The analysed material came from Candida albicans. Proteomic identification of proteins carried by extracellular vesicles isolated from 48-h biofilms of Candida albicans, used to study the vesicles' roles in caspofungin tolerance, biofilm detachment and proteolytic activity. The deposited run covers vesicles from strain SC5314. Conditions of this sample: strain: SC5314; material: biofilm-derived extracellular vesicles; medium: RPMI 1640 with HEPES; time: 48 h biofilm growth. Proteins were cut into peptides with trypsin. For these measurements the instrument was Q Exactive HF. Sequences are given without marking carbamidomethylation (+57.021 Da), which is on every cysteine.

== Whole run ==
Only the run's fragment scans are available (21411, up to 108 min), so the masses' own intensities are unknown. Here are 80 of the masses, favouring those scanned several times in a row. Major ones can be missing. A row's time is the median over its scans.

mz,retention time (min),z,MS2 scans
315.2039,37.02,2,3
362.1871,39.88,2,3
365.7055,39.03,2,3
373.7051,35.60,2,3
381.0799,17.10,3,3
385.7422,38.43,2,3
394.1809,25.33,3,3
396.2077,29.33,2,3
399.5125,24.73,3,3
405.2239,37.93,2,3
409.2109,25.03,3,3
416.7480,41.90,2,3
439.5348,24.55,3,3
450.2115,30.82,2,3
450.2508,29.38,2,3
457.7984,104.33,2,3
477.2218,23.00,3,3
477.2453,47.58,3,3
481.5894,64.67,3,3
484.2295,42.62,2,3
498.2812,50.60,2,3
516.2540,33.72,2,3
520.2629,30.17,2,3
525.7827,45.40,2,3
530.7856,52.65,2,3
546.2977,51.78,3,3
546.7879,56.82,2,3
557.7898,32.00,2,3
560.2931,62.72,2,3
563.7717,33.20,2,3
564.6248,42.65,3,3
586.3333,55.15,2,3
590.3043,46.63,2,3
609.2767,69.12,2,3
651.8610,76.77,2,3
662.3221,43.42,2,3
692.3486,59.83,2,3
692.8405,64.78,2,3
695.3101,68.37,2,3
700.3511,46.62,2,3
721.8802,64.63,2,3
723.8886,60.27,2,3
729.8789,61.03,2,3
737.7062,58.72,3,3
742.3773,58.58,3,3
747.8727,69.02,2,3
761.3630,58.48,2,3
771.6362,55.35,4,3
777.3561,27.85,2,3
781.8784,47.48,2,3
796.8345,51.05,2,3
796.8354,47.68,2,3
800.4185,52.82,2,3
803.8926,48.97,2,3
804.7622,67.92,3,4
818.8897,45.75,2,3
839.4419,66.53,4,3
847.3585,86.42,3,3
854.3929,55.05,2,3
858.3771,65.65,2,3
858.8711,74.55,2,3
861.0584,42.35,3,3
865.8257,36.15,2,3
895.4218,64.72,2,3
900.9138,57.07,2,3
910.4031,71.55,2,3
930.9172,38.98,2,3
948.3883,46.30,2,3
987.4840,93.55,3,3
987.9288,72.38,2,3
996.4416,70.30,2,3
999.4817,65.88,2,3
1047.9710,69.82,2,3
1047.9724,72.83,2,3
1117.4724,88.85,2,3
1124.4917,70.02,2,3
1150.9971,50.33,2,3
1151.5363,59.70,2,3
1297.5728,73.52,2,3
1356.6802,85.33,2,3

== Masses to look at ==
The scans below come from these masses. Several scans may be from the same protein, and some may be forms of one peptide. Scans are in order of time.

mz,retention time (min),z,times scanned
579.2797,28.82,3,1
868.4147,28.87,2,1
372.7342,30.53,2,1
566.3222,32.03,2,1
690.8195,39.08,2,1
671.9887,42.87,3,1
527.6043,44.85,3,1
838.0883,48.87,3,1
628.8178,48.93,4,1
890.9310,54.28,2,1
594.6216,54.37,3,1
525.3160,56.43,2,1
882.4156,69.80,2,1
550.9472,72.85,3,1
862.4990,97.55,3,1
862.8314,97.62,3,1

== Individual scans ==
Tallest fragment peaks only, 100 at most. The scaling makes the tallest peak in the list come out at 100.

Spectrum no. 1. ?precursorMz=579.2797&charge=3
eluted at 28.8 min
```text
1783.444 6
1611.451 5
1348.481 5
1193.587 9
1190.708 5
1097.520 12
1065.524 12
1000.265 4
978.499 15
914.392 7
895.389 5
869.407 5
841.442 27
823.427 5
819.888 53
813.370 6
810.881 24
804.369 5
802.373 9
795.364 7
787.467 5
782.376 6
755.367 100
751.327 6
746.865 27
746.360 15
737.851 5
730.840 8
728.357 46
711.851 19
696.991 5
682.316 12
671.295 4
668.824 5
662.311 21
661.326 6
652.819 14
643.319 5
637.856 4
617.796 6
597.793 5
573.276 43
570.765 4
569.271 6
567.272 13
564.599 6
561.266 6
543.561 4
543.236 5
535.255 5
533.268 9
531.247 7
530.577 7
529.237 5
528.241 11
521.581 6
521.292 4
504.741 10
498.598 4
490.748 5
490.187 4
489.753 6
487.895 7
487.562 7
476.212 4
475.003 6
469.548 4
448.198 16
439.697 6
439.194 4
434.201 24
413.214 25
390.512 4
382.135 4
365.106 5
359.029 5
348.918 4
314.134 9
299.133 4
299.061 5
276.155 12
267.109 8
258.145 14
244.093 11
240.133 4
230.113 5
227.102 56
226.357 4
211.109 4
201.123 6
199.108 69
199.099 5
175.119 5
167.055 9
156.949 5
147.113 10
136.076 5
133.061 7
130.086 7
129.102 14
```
Suggested sequence: PESTQQSHLSLDHEK (confident)
Fragment assignments:
m/z 147.113: y1+
m/z 276.155: y2+
m/z 413.214: y3+
m/z 528.241: y4+
m/z 728.357: y6+
m/z 841.442: y7+
m/z 978.499: y8+
m/z 489.753: y8++
m/z 1065.524: y9+
m/z 533.268: y9++
m/z 1193.587: y10+
m/z 661.326: y11++
m/z 711.851: y12++
m/z 755.367: y13++
m/z 819.888: y14++
m/z 227.102: b2+
m/z 314.134: b3+
m/z 543.236: b5+
m/z 671.295: b6+
m/z 895.389: b8+
m/z 448.198: b8++
m/z 504.741: b9++
m/z 662.311: b12++
m/z 730.840: b13++
m/z 795.364: b14++
m/z 129.102: y1-H2O+
m/z 130.086: y1-NH3+
m/z 258.145: y2-H2O+
m/z 823.427: y7-H2O+
m/z 652.819: y11-NH3++
m/z 746.360: y13-H2O++
m/z 810.881: y14-H2O++
m/z 439.194: b8-H2O++
m/z 199.108: a2+
m/z 573.276: p-H2O+++
m/z 201.123: internal LS
m/z 230.113: internal TQ
m/z 267.109: internal HE
m/z 382.135: internal DHE

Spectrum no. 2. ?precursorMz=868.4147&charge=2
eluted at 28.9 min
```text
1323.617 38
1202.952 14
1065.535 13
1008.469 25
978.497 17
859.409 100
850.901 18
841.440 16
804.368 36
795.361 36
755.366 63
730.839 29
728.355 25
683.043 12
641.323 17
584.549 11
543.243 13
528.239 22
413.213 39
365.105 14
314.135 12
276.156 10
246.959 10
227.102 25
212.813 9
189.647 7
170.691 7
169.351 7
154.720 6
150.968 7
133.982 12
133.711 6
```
Same neutral mass as scan 1, in a different charge state and at about the same time. The peaks in common include that scan's y2+, y3+, y4+, y6+, y7+, y8+, y9+ and y13++.
Suggested sequence: PESTQQSHLSLDHEK (confident)
Fragment assignments:
m/z 276.156: y2+
m/z 413.213: y3+
m/z 528.239: y4+
m/z 641.323: y5+
m/z 728.355: y6+
m/z 841.440: y7+
m/z 978.497: y8+
m/z 1065.535: y9+
m/z 755.366: y13++
m/z 227.102: b2+
m/z 314.135: b3+
m/z 543.243: b5+
m/z 1008.469: b9+
m/z 1323.617: b12+
m/z 730.839: b13++
m/z 795.361: b14++
m/z 859.409: p-H2O++

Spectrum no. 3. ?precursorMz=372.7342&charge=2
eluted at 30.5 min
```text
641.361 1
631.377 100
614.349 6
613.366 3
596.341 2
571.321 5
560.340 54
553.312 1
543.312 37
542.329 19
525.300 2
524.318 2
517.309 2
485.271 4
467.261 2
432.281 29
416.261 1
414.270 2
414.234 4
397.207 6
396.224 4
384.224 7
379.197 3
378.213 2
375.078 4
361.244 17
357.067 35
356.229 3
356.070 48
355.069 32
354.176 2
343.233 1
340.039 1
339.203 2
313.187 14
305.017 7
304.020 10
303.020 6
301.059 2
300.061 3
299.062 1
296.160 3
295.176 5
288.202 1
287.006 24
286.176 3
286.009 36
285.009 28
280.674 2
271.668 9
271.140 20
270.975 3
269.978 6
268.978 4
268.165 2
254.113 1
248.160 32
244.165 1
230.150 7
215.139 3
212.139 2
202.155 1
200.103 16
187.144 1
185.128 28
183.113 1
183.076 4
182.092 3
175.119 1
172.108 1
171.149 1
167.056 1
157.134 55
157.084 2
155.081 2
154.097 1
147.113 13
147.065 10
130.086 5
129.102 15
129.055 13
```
Suggested sequence: LAQALTK (confident)
Fragment assignments:
m/z 147.113: y1+
m/z 248.160: y2+
m/z 361.244: y3+
m/z 432.281: y4+
m/z 560.340: y5+
m/z 280.674: y5++
m/z 631.377: y6+
m/z 185.128: b2+
m/z 313.187: b3+
m/z 384.224: b4+
m/z 129.102: y1-H2O+
m/z 130.086: y1-NH3+
m/z 230.150: y2-H2O+
m/z 343.233: y3-H2O+
m/z 414.270: y4-H2O+
m/z 542.329: y5-H2O+
m/z 543.312: y5-NH3+
m/z 271.668: y5-H2O++
m/z 613.366: y6-H2O+
m/z 614.349: y6-NH3+
m/z 295.176: b3-H2O+
m/z 296.160: b3-NH3+
m/z 157.134: a2+
m/z 356.229: a4+
m/z 172.108: internal AQ-CO
m/z 187.144: internal LT-CO
m/z 200.103: internal AQ
m/z 215.139: internal LT
m/z 268.165: internal ALT-H2O
m/z 271.140: internal AQA
m/z 286.176: internal ALT
m/z 414.234: internal QALT

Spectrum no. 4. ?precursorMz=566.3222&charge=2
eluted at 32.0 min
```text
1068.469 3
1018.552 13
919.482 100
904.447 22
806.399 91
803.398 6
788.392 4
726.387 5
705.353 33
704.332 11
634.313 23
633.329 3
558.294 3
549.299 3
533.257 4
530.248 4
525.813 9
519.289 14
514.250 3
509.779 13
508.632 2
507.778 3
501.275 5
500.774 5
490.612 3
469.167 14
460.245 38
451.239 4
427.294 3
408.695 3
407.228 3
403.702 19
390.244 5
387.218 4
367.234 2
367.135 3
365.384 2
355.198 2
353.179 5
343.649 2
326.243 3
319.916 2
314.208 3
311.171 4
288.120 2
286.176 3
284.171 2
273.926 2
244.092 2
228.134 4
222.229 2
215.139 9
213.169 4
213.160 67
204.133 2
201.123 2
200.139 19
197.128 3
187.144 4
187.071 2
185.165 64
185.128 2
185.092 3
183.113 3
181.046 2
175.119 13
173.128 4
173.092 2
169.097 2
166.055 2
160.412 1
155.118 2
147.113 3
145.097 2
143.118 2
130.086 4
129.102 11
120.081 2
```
Suggested sequence: IVITADESKR (confident)
Fragment assignments:
m/z 175.119: y1+
m/z 390.244: y3+
m/z 519.289: y4+
m/z 634.313: y5+
m/z 705.353: y6+
m/z 353.179: y6++
m/z 806.399: y7+
m/z 403.702: y7++
m/z 919.482: y8+
m/z 460.245: y8++
m/z 1018.552: y9+
m/z 509.779: y9++
m/z 213.160: b2+
m/z 326.243: b3+
m/z 427.294: b4+
m/z 501.275: y4-H2O+
m/z 788.392: y7-H2O+
m/z 451.239: y8-H2O++
m/z 500.774: y9-H2O++
m/z 185.165: a2+
m/z 145.097: internal TA-CO
m/z 173.092: internal TA
m/z 187.071: internal AD
m/z 187.144: internal IT-CO
m/z 197.128: internal IT-H2O
m/z 215.139: internal IT
m/z 286.176: internal ITA
m/z 288.120: internal TAD
m/z 314.208: internal VIT

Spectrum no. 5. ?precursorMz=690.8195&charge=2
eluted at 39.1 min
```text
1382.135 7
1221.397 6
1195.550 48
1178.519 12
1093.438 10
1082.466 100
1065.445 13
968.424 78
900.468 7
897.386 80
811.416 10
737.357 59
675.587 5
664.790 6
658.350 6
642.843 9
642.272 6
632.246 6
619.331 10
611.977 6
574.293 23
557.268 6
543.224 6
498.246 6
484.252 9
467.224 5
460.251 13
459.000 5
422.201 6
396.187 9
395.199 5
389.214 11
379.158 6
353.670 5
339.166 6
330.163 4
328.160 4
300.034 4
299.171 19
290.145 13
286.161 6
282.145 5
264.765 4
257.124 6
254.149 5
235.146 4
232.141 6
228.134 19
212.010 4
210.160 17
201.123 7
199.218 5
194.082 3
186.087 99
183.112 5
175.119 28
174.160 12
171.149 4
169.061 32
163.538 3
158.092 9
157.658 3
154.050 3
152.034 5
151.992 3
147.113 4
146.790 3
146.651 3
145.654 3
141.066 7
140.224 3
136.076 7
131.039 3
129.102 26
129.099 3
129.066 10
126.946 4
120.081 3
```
Suggested sequence: GQLNACYNAVDR (confident)
Fragment assignments:
m/z 175.119: y1+
m/z 290.145: y2+
m/z 389.214: y3+
m/z 460.251: y4+
m/z 574.293: y5+
m/z 737.357: y6+
m/z 897.386: y7+
m/z 968.424: y8+
m/z 1082.466: y9+
m/z 1195.550: y10+
m/z 186.087: b2+
m/z 299.171: b3+
m/z 484.252: b5+
m/z 557.268: y5-NH3+
m/z 1065.445: y9-NH3+
m/z 1178.519: y10-NH3+
m/z 169.061: b2-NH3+
m/z 282.145: b3-NH3+
m/z 395.199: b4-H2O+
m/z 396.187: b4-NH3+
m/z 467.224: b5-NH3+
m/z 158.092: a2+
m/z 228.134: internal LN
m/z 136.076: immonium Y

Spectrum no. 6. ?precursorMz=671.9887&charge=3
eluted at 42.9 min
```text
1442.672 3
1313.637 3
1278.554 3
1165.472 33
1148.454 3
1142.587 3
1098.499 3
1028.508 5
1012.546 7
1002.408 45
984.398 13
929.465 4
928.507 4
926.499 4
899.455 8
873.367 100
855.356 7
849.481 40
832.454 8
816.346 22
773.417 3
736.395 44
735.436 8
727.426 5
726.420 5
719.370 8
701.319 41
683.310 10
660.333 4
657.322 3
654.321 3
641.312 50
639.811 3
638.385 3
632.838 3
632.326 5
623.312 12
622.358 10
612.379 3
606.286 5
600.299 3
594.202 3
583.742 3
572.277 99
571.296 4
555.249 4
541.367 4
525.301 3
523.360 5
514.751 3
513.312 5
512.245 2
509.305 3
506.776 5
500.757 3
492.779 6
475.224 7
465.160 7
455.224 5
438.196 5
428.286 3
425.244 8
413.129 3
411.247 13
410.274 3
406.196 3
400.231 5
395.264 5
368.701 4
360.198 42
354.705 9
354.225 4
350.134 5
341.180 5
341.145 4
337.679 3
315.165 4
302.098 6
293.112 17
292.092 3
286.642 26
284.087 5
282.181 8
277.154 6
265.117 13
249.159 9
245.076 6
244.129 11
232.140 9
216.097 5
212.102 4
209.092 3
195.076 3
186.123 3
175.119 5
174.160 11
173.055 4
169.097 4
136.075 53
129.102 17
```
Suggested sequence: NPDKPAIIYEGDEPDQGR (confident)
Fragment assignments:
m/z 175.119: y1+
m/z 232.140: y2+
m/z 360.198: y3+
m/z 475.224: y4+
m/z 572.277: y5+
m/z 286.642: y5++
m/z 701.319: y6+
m/z 816.346: y7+
m/z 873.367: y8+
m/z 1002.408: y9+
m/z 1165.472: y10+
m/z 1278.554: y11+
m/z 212.102: b2+
m/z 455.224: b4+
m/z 623.312: b6+
m/z 736.395: b7+
m/z 368.701: b7++
m/z 849.481: b8+
m/z 425.244: b8++
m/z 1012.546: b9+
m/z 506.776: b9++
m/z 571.296: b10++
m/z 1313.637: b12+
m/z 657.322: b12++
m/z 1442.672: b13+
m/z 555.249: y5-NH3+
m/z 683.310: y6-H2O+
m/z 855.356: y8-H2O+
m/z 984.398: y9-H2O+
m/z 1148.454: y10-NH3+
m/z 195.076: b2-NH3+
m/z 438.196: b4-NH3+
m/z 606.286: b6-NH3+
m/z 719.370: b7-NH3+
m/z 832.454: b8-NH3+
m/z 169.097: internal PA
m/z 173.055: internal GD
m/z 244.129: internal DK
m/z 245.076: internal DE
m/z 249.159: internal IY-CO
m/z 265.117: internal YE-CO
m/z 277.154: internal IY
m/z 282.181: internal PAI
m/z 284.087: internal EGD-H2O
m/z 293.112: internal YE
m/z 302.098: internal EGD
m/z 341.145: internal PDQ
m/z 341.180: internal PDK
m/z 350.134: internal YEG
m/z 395.264: internal PAII
m/z 406.196: internal IYE
m/z 410.274: internal KPAI
m/z 465.160: internal YEGD
m/z 622.358: internal PDKPAI
m/z 136.075: immonium Y

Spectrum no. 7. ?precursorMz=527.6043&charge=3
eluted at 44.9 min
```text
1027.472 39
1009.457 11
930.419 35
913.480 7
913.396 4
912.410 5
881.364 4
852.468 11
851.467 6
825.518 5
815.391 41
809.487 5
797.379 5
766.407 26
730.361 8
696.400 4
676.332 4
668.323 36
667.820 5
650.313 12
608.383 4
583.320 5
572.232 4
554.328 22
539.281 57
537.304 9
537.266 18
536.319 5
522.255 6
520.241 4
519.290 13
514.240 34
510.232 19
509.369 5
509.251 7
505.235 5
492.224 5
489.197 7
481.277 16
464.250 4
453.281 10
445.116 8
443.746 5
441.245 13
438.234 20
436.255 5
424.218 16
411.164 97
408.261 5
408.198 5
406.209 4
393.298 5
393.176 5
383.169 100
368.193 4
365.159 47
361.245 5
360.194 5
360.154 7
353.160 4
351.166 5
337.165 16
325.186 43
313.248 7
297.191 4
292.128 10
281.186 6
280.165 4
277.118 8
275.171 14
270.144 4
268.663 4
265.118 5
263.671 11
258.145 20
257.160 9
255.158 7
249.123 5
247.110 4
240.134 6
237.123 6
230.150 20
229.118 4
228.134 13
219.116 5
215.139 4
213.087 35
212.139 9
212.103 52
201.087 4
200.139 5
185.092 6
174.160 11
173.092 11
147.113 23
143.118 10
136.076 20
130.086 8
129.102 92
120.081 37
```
Suggested sequence: TKPNLPDFETYQK (confident)
Fragment assignments:
m/z 147.113: y1+
m/z 275.171: y2+
m/z 438.234: y3+
m/z 539.281: y4+
m/z 270.144: y4++
m/z 668.323: y5+
m/z 815.391: y6+
m/z 408.198: y6++
m/z 930.419: y7+
m/z 1027.472: y8+
m/z 514.240: y8++
m/z 676.332: y11++
m/z 230.150: b2+
m/z 441.245: b4+
m/z 554.328: b5+
m/z 766.407: b7+
m/z 913.480: b8+
m/z 129.102: y1-H2O+
m/z 130.086: y1-NH3+
m/z 257.160: y2-H2O+
m/z 258.145: y2-NH3+
m/z 522.255: y4-NH3+
m/z 650.313: y5-H2O+
m/z 797.379: y6-H2O+
m/z 912.410: y7-H2O+
m/z 913.396: y7-NH3+
m/z 1009.457: y8-H2O+
m/z 505.235: y8-H2O++
m/z 667.820: y11-NH3++
m/z 212.139: b2-H2O+
m/z 424.218: b4-NH3+
m/z 536.319: b5-H2O+
m/z 537.304: b5-NH3+
m/z 268.663: b5-H2O++
m/z 325.186: internal PNL
m/z 360.154: internal PDF
m/z 393.176: internal TYQ
m/z 453.281: internal KPNL
m/z 489.197: internal PDFE
m/z 537.266: internal PNLPD
m/z 120.081: immonium F
m/z 136.076: immonium Y

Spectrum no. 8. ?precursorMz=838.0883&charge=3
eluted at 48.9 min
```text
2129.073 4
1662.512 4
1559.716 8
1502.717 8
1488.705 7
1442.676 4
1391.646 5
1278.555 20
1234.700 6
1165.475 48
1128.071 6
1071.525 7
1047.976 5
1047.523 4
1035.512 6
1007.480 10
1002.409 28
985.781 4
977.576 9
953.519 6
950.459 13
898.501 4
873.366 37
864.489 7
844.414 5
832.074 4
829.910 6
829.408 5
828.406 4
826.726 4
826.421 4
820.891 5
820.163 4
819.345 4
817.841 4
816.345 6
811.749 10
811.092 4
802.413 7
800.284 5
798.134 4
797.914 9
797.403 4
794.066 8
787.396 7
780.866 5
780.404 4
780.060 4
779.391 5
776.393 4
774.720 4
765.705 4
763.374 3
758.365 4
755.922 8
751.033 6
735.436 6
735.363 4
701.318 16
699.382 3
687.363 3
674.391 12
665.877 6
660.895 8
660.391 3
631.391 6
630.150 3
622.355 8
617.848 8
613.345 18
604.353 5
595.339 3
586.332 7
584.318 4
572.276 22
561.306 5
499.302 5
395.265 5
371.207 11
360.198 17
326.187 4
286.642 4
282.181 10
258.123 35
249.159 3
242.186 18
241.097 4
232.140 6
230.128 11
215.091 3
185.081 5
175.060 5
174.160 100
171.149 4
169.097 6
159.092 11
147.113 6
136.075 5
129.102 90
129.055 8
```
Compared with scan 6, this peptide measures about 498.30 Da heavier. Recurring here: that scan's y5+, y5++, y6+, y7+, y8+, y9+, y10+ and y11+. Shifted by that mass, divided by the ion's charge: that scan's b4+ to 953.519 (b8+ here), b7+ to 1234.700 (b11+ here), b7++ to 617.848 (b11++ here), b8++ to 674.391 (b12++ here), b9++ to 755.922 (b13++ here).
Suggested sequence: WAIKNPDKPAIIYEGDEPDQGR (confident)
Fragment assignments:
m/z 232.140: y2+
m/z 360.198: y3+
m/z 572.276: y5+
m/z 286.642: y5++
m/z 701.318: y6+
m/z 816.345: y7+
m/z 873.366: y8+
m/z 1002.409: y9+
m/z 1165.475: y10+
m/z 1278.555: y11+
m/z 1391.646: y12+
m/z 1559.716: y14+
m/z 844.414: y15++
m/z 950.459: y17++
m/z 1007.480: y18++
m/z 1071.525: y19++
m/z 1128.071: y20++
m/z 258.123: b2+
m/z 371.207: b3+
m/z 499.302: b4+
m/z 613.345: b5+
m/z 953.519: b8+
m/z 561.306: b10++
m/z 1234.700: b11+
m/z 617.848: b11++
m/z 674.391: b12++
m/z 755.922: b13++
m/z 595.339: b5-H2O+
m/z 665.877: b12-NH3++
m/z 230.128: a2+
m/z 832.074: p-H2O+++
m/z 169.097: internal PA
m/z 242.186: internal IK
m/z 282.181: internal PAI
m/z 395.265: internal PAII
m/z 622.355: internal PDKPAI
m/z 136.075: immonium Y
m/z 159.092: immonium W

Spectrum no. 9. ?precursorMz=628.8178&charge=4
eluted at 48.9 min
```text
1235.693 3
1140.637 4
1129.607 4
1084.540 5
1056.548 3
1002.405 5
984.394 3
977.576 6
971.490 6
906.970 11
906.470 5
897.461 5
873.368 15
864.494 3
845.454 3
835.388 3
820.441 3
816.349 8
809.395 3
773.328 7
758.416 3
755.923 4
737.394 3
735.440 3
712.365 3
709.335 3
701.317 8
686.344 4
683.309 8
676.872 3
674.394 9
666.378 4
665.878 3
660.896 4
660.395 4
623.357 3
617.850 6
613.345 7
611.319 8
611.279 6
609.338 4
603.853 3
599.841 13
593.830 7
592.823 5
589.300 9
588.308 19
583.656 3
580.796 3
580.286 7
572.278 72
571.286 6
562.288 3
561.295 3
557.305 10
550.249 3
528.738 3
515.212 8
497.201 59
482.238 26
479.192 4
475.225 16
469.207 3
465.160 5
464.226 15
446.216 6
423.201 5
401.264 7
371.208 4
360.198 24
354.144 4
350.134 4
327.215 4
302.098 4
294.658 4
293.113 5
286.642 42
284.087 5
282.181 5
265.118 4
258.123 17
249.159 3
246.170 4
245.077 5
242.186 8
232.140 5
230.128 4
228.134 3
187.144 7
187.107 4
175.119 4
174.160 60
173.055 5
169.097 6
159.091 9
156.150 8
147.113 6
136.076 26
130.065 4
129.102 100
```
Same neutral mass as scan 8, in a different charge state and at about the same time. Recurring here: scan 8's y2+, y3+, y5+, y5++, y6+, y7+, y8+ and y9+.
Suggested sequence: WAIKNPDKPAIIYEGDEPDQGR (confident)
Fragment assignments:
m/z 175.119: y1+
m/z 232.140: y2+
m/z 360.198: y3+
m/z 475.225: y4+
m/z 572.278: y5+
m/z 286.642: y5++
m/z 701.317: y6+
m/z 816.349: y7+
m/z 873.368: y8+
m/z 1002.405: y9+
m/z 258.123: b2+
m/z 371.208: b3+
m/z 613.345: b5+
m/z 617.850: b11++
m/z 674.394: b12++
m/z 755.923: b13++
m/z 820.441: b14++
m/z 906.470: b16++
m/z 683.309: y6-H2O+
m/z 984.394: y9-H2O+
m/z 609.338: b11-NH3++
m/z 665.878: b12-NH3++
m/z 897.461: b16-H2O++
m/z 230.128: a2+
m/z 282.181: internal PAI
m/z 284.087: internal EGD-H2O
m/z 302.098: internal EGD
m/z 350.134: internal YEG
m/z 465.160: internal YEGD
m/z 136.076: immonium Y
m/z 159.091: immonium W
m/z 666.378: b12-NH3++ iso1

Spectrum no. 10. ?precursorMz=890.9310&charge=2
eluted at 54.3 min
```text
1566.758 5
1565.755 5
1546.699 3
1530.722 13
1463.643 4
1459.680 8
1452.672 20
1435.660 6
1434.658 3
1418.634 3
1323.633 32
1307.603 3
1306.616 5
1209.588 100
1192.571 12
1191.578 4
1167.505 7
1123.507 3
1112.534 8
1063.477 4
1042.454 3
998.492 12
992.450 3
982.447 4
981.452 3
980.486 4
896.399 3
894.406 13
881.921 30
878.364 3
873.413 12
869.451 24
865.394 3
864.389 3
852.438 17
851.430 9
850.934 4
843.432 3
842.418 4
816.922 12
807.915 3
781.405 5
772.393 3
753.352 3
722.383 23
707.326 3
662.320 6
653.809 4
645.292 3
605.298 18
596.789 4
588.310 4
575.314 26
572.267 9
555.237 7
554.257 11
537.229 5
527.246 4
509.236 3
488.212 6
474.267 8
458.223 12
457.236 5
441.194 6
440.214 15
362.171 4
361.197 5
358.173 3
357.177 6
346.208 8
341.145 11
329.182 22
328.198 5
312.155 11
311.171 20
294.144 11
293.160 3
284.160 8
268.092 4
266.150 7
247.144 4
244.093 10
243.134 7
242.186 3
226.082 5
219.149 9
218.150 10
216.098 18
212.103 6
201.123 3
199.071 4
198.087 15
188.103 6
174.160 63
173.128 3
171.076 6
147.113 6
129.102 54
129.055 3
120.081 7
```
Suggested sequence: QSIENPNEFFTQQAK (confident)
Fragment assignments:
m/z 147.113: y1+
m/z 218.150: y2+
m/z 346.208: y3+
m/z 474.267: y4+
m/z 575.314: y5+
m/z 722.383: y6+
m/z 869.451: y7+
m/z 998.492: y8+
m/z 1112.534: y9+
m/z 1209.588: y10+
m/z 605.298: y10++
m/z 1323.633: y11+
m/z 662.320: y11++
m/z 1452.672: y12+
m/z 1565.755: y13+
m/z 216.098: b2+
m/z 329.182: b3+
m/z 458.223: b4+
m/z 572.267: b5+
m/z 1435.660: b12+
m/z 129.102: y1-H2O+
m/z 201.123: y2-NH3+
m/z 328.198: y3-H2O+
m/z 457.236: y4-NH3+
m/z 980.486: y8-H2O+
m/z 1191.578: y10-H2O+
m/z 1192.571: y10-NH3+
m/z 596.789: y10-NH3++
m/z 1306.616: y11-NH3+
m/z 653.809: y11-NH3++
m/z 1434.658: y12-H2O+
m/z 198.087: b2-H2O+
m/z 199.071: b2-NH3+
m/z 311.171: b3-H2O+
m/z 312.155: b3-NH3+
m/z 440.214: b4-H2O+
m/z 441.194: b4-NH3+
m/z 554.257: b5-H2O+
m/z 555.237: b5-NH3+
m/z 1042.454: b9-NH3+
m/z 188.103: a2+
m/z 881.921: p-H2O++
m/z 212.103: internal NP
m/z 226.082: internal EN-H2O
m/z 243.134: internal IE
m/z 244.093: internal EN
m/z 341.145: internal ENP
m/z 357.177: internal IEN
m/z 358.173: internal TQQ
m/z 488.212: internal PNEF
m/z 120.081: immonium F
m/z 1566.758: y13+ iso1

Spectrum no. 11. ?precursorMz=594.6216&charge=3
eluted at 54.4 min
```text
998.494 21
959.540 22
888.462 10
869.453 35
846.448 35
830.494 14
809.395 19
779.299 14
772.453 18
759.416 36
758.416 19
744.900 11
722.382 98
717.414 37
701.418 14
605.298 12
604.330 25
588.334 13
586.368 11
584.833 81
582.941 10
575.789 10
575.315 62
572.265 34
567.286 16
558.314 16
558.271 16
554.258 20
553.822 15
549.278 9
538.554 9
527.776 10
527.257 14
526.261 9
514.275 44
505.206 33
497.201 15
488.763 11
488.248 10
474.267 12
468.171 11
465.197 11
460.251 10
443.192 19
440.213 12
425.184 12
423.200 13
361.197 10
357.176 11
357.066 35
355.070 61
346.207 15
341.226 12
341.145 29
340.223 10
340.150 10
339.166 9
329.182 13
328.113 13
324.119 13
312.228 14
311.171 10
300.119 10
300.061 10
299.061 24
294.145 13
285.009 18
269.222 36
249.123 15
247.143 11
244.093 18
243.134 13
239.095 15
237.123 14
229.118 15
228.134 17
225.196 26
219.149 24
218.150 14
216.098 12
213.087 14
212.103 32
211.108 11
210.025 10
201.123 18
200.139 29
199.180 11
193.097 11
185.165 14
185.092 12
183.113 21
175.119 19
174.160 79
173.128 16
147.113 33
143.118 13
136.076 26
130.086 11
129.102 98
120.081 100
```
Suggested sequence: QSIENPNEFFTQQAK isolated at M+1 (confident)
Fragment assignments:
m/z 147.113: y1+
m/z 218.150: y2+
m/z 346.207: y3+
m/z 474.267: y4+
m/z 575.315: y5+
m/z 722.382: y6+
m/z 869.453: y7+
m/z 998.494: y8+
m/z 605.298: y10++
m/z 216.098: b2+
m/z 329.182: b3+
m/z 572.265: b5+
m/z 129.102: y1-H2O+
m/z 130.086: y1-NH3+
m/z 200.139: y2-H2O+
m/z 201.123: y2-NH3+
m/z 311.171: b3-H2O+
m/z 440.213: b4-H2O+
m/z 554.258: b5-H2O+
m/z 339.166: internal IEN-H2O
m/z 341.145: internal ENP
m/z 357.176: internal IEN
m/z 120.081: immonium F

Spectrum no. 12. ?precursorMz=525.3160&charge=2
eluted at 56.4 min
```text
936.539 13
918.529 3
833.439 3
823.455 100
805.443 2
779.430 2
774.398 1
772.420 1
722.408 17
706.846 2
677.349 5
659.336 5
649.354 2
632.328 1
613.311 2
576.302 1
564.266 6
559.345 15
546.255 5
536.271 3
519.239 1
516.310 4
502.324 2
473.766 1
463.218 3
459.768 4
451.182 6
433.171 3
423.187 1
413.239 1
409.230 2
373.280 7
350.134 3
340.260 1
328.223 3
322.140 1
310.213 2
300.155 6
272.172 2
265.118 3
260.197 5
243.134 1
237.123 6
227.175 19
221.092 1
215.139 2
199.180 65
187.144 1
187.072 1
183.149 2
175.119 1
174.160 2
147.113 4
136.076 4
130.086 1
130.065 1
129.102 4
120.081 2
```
Suggested sequence: IITYGELLK (confident)
Fragment assignments:
m/z 147.113: y1+
m/z 260.197: y2+
m/z 373.280: y3+
m/z 502.324: y4+
m/z 559.345: y5+
m/z 722.408: y6+
m/z 823.455: y7+
m/z 936.539: y8+
m/z 227.175: b2+
m/z 328.223: b3+
m/z 677.349: b6+
m/z 129.102: y1-H2O+
m/z 130.086: y1-NH3+
m/z 805.443: y7-H2O+
m/z 918.529: y8-H2O+
m/z 459.768: y8-H2O++
m/z 310.213: b3-H2O+
m/z 659.336: b6-H2O+
m/z 772.420: b7-H2O+
m/z 199.180: a2+
m/z 649.354: a6+
m/z 516.310: p-H2O++
m/z 187.072: internal GE
m/z 187.144: internal IT-CO
m/z 215.139: internal IT
m/z 221.092: internal YG
m/z 237.123: internal TY-CO
m/z 243.134: internal EL
m/z 265.118: internal TY
m/z 300.155: internal GEL
m/z 322.140: internal TYG
m/z 350.134: internal YGE
m/z 413.239: internal GELL
m/z 451.182: internal TYGE
m/z 463.218: internal YGEL
m/z 136.076: immonium Y

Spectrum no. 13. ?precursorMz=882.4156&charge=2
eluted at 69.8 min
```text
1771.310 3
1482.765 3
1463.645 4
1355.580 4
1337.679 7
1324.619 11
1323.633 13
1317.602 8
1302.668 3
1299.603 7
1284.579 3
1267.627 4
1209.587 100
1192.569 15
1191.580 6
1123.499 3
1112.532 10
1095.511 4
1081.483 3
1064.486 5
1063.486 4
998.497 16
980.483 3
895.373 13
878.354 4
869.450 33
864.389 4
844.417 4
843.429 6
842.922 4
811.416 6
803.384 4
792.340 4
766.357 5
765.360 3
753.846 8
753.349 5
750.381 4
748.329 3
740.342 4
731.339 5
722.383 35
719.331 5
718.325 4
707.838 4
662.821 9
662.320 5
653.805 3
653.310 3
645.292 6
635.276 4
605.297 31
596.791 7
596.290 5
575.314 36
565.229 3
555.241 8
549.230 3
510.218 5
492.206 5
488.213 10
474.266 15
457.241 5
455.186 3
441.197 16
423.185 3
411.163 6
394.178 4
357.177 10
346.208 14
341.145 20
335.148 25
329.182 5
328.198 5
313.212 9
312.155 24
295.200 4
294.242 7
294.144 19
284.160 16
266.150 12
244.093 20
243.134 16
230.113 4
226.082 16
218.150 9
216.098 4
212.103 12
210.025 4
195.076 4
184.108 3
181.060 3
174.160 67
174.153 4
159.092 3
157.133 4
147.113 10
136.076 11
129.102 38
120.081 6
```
Compared with scan 10, the neutral mass is about 17.03 Da lighter. The peaks in common include that scan's y6+, y7+, y8+, y9+, y10+, y10++, y11+ and y11++. Shifted by that mass: that scan's b3+ to 312.155, b4+ to 441.197, b5+ to 555.241.
Suggested sequence: [Gln->pyro-Glu]-QSIENPNEFFTQQAK (confident)
Fragment assignments:
m/z 147.113: y1+
m/z 218.150: y2+
m/z 346.208: y3+
m/z 474.266: y4+
m/z 575.314: y5+
m/z 722.383: y6+
m/z 869.450: y7+
m/z 998.497: y8+
m/z 1112.532: y9+
m/z 1209.587: y10+
m/z 605.297: y10++
m/z 1323.633: y11+
m/z 662.320: y11++
m/z 312.155: b3+
m/z 441.197: b4+
m/z 555.241: b5+
m/z 895.373: b8+
m/z 129.102: y1-H2O+
m/z 328.198: y3-H2O+
m/z 329.182: y3-NH3+
m/z 457.241: y4-NH3+
m/z 980.483: y8-H2O+
m/z 1095.511: y9-NH3+
m/z 1191.580: y10-H2O+
m/z 1192.569: y10-NH3+
m/z 596.290: y10-H2O++
m/z 653.310: y11-H2O++
m/z 653.805: y11-NH3++
m/z 718.325: y12-NH3++
m/z 181.060: b2-H2O+
m/z 294.144: b3-H2O+
m/z 423.185: b4-H2O+
m/z 748.329: b7-H2O+
m/z 878.354: b8-NH3+
m/z 284.160: a3+
m/z 184.108: internal NP-CO
m/z 212.103: internal NP
m/z 216.098: internal EN-CO
m/z 226.082: internal EN-H2O
m/z 230.113: internal TQ
m/z 243.134: internal IE
m/z 244.093: internal EN
m/z 341.145: internal ENP
m/z 357.177: internal IEN
m/z 455.186: internal ENPN
m/z 488.213: internal PNEF
m/z 120.081: immonium F
m/z 596.791: y10-H2O++ iso1

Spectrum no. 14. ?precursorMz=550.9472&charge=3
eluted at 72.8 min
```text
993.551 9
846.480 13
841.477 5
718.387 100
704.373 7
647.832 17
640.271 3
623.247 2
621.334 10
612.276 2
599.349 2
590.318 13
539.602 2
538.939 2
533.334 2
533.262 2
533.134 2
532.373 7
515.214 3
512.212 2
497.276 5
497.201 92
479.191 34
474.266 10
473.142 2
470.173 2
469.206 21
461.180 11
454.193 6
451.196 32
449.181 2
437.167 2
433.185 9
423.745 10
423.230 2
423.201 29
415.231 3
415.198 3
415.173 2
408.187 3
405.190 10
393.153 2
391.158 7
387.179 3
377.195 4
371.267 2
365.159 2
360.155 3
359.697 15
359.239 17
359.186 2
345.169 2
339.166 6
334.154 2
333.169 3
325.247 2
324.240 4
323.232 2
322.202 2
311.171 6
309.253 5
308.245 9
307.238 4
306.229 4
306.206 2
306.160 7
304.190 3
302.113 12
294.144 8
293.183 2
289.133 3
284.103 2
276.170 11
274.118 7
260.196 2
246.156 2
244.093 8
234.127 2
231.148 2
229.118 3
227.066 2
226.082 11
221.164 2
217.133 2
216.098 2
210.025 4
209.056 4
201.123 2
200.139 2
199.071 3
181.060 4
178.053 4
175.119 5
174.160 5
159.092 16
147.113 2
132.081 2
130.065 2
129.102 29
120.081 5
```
Suggested sequence: ENLDWFKPFDLAR (confident)
Fragment assignments:
m/z 175.119: y1+
m/z 246.156: y2+
m/z 359.239: y3+
m/z 474.266: y4+
m/z 621.334: y5+
m/z 311.171: y5++
m/z 718.387: y6+
m/z 359.697: y6++
m/z 846.480: y7+
m/z 423.745: y7++
m/z 993.551: y8+
m/z 497.276: y8++
m/z 590.318: y9++
m/z 647.832: y10++
m/z 704.373: y11++
m/z 244.093: b2+
m/z 415.231: y7-NH3++
m/z 226.082: b2-H2O+
m/z 227.066: b2-NH3+
m/z 339.166: b3-H2O+
m/z 454.193: b4-H2O+
m/z 640.271: b5-H2O+
m/z 216.098: a2+
m/z 360.155: internal PFD
m/z 415.198: internal LDW
m/z 449.181: internal DWF
m/z 120.081: immonium F
m/z 159.092: immonium W

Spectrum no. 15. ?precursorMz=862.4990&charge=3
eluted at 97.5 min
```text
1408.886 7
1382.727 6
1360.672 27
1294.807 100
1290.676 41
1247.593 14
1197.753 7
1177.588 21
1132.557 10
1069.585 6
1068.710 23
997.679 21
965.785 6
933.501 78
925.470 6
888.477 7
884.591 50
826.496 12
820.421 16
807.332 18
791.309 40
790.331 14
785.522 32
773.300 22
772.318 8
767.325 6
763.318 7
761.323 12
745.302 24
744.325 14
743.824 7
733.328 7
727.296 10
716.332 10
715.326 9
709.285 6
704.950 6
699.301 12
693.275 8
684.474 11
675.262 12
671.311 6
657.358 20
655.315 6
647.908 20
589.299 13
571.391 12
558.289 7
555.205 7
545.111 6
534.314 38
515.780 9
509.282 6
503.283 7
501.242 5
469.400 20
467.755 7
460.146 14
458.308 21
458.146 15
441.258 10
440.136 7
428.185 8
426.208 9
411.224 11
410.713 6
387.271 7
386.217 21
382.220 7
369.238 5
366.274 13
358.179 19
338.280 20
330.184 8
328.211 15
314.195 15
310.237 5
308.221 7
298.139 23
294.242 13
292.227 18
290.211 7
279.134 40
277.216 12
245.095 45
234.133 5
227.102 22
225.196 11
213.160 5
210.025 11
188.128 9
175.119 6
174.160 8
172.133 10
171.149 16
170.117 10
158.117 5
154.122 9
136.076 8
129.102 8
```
Suggested sequence: KGDSVAVYLPM[Oxidation]IPEAIVTLLAIVR isolated at M+1 (confident)
Fragment assignments:
m/z 175.119: y1+
m/z 387.271: y3+
m/z 458.308: y4+
m/z 571.391: y5+
m/z 684.474: y6+
m/z 785.522: y7+
m/z 884.591: y8+
m/z 997.679: y9+
m/z 1068.710: y10+
m/z 1197.753: y11+
m/z 1294.807: y12+
m/z 647.908: y12++
m/z 826.496: y15++
m/z 558.289: b6+
m/z 657.358: b7+
m/z 820.421: b8+
m/z 410.713: b8++
m/z 933.501: b9+
m/z 515.780: b10++
m/z 1177.588: b11+
m/z 589.299: b11++
m/z 1290.676: b12+
m/z 298.139: internal PEA
m/z 358.179: internal LPM[Oxidation]
m/z 411.224: internal IPEA
m/z 655.315: internal PM[Oxidation]IPEA
m/z 136.076: immonium Y

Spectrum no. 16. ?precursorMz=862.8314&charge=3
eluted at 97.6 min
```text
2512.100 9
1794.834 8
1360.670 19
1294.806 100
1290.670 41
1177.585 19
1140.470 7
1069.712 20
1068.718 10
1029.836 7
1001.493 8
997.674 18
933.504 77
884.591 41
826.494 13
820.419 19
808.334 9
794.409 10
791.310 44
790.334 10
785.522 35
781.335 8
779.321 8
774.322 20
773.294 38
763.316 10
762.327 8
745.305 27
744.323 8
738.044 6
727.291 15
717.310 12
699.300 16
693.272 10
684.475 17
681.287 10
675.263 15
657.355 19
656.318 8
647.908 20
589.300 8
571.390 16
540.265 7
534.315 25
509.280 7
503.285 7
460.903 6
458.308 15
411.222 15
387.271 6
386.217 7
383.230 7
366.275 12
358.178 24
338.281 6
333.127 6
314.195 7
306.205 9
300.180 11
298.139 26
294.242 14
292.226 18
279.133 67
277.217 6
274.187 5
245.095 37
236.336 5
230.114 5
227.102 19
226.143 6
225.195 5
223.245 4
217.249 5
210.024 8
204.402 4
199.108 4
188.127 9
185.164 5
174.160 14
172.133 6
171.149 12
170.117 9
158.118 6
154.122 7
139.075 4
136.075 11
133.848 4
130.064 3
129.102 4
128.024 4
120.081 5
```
Suggested sequence: KGDSVAVYLPM[Oxidation]IPEAIVTLLAIVR isolated at M+2 (confident)
Fragment assignments:
m/z 274.187: y2+
m/z 387.271: y3+
m/z 458.308: y4+
m/z 571.390: y5+
m/z 684.475: y6+
m/z 785.522: y7+
m/z 884.591: y8+
m/z 997.674: y9+
m/z 1068.718: y10+
m/z 1294.806: y12+
m/z 647.908: y12++
m/z 826.494: y15++
m/z 657.355: b7+
m/z 820.419: b8+
m/z 933.504: b9+
m/z 1177.585: b11+
m/z 589.300: b11++
m/z 1290.670: b12+
m/z 794.409: b15++
m/z 298.139: internal PEA
m/z 358.178: internal LPM[Oxidation]
m/z 411.222: internal IPEA
m/z 136.075: immonium Y
m/z 1069.712: y10+ iso1

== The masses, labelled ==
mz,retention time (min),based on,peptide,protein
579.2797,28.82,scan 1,PESTQQSHLSLDHEK,ACS1
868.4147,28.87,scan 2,PESTQQSHLSLDHEK,ACS1
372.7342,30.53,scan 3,LAQALTK,ACS1
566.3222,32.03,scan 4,IVITADESKR,ACS1
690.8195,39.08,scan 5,GQLNACYNAVDR,ACS1
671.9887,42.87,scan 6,NPDKPAIIYEGDEPDQGR,ACS1
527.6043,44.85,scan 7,TKPNLPDFETYQK,a variant or close relative of ACS1
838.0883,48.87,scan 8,WAIKNPDKPAIIYEGDEPDQGR,ACS1
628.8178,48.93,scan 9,WAIKNPDKPAIIYEGDEPDQGR,ACS1
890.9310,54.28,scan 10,QSIENPNEFFTQQAK,ACS1
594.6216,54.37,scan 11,QSIENPNEFFTQQAK isolated at M+1,ACS1
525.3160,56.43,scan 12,IITYGELLK,ACS1
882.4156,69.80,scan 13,[Gln->pyro-Glu]-QSIENPNEFFTQQAK,ACS1
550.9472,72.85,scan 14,ENLDWFKPFDLAR,ACS1
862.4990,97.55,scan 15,KGDSVAVYLPM[Oxidation]IPEAIVTLLAIVR isolated at M+1,ACS1
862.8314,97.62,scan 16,KGDSVAVYLPM[Oxidation]IPEAIVTLLAIVR isolated at M+2,ACS1

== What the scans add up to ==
- Scans 1, 2, 3, 4, 5, 6, 7, 8, 9, 10, 11, 12, 13, 14, 15 and 16: 11 peptides of Acetyl-coenzyme A synthetase 1 (ACS1, O94049) or of its close relatives.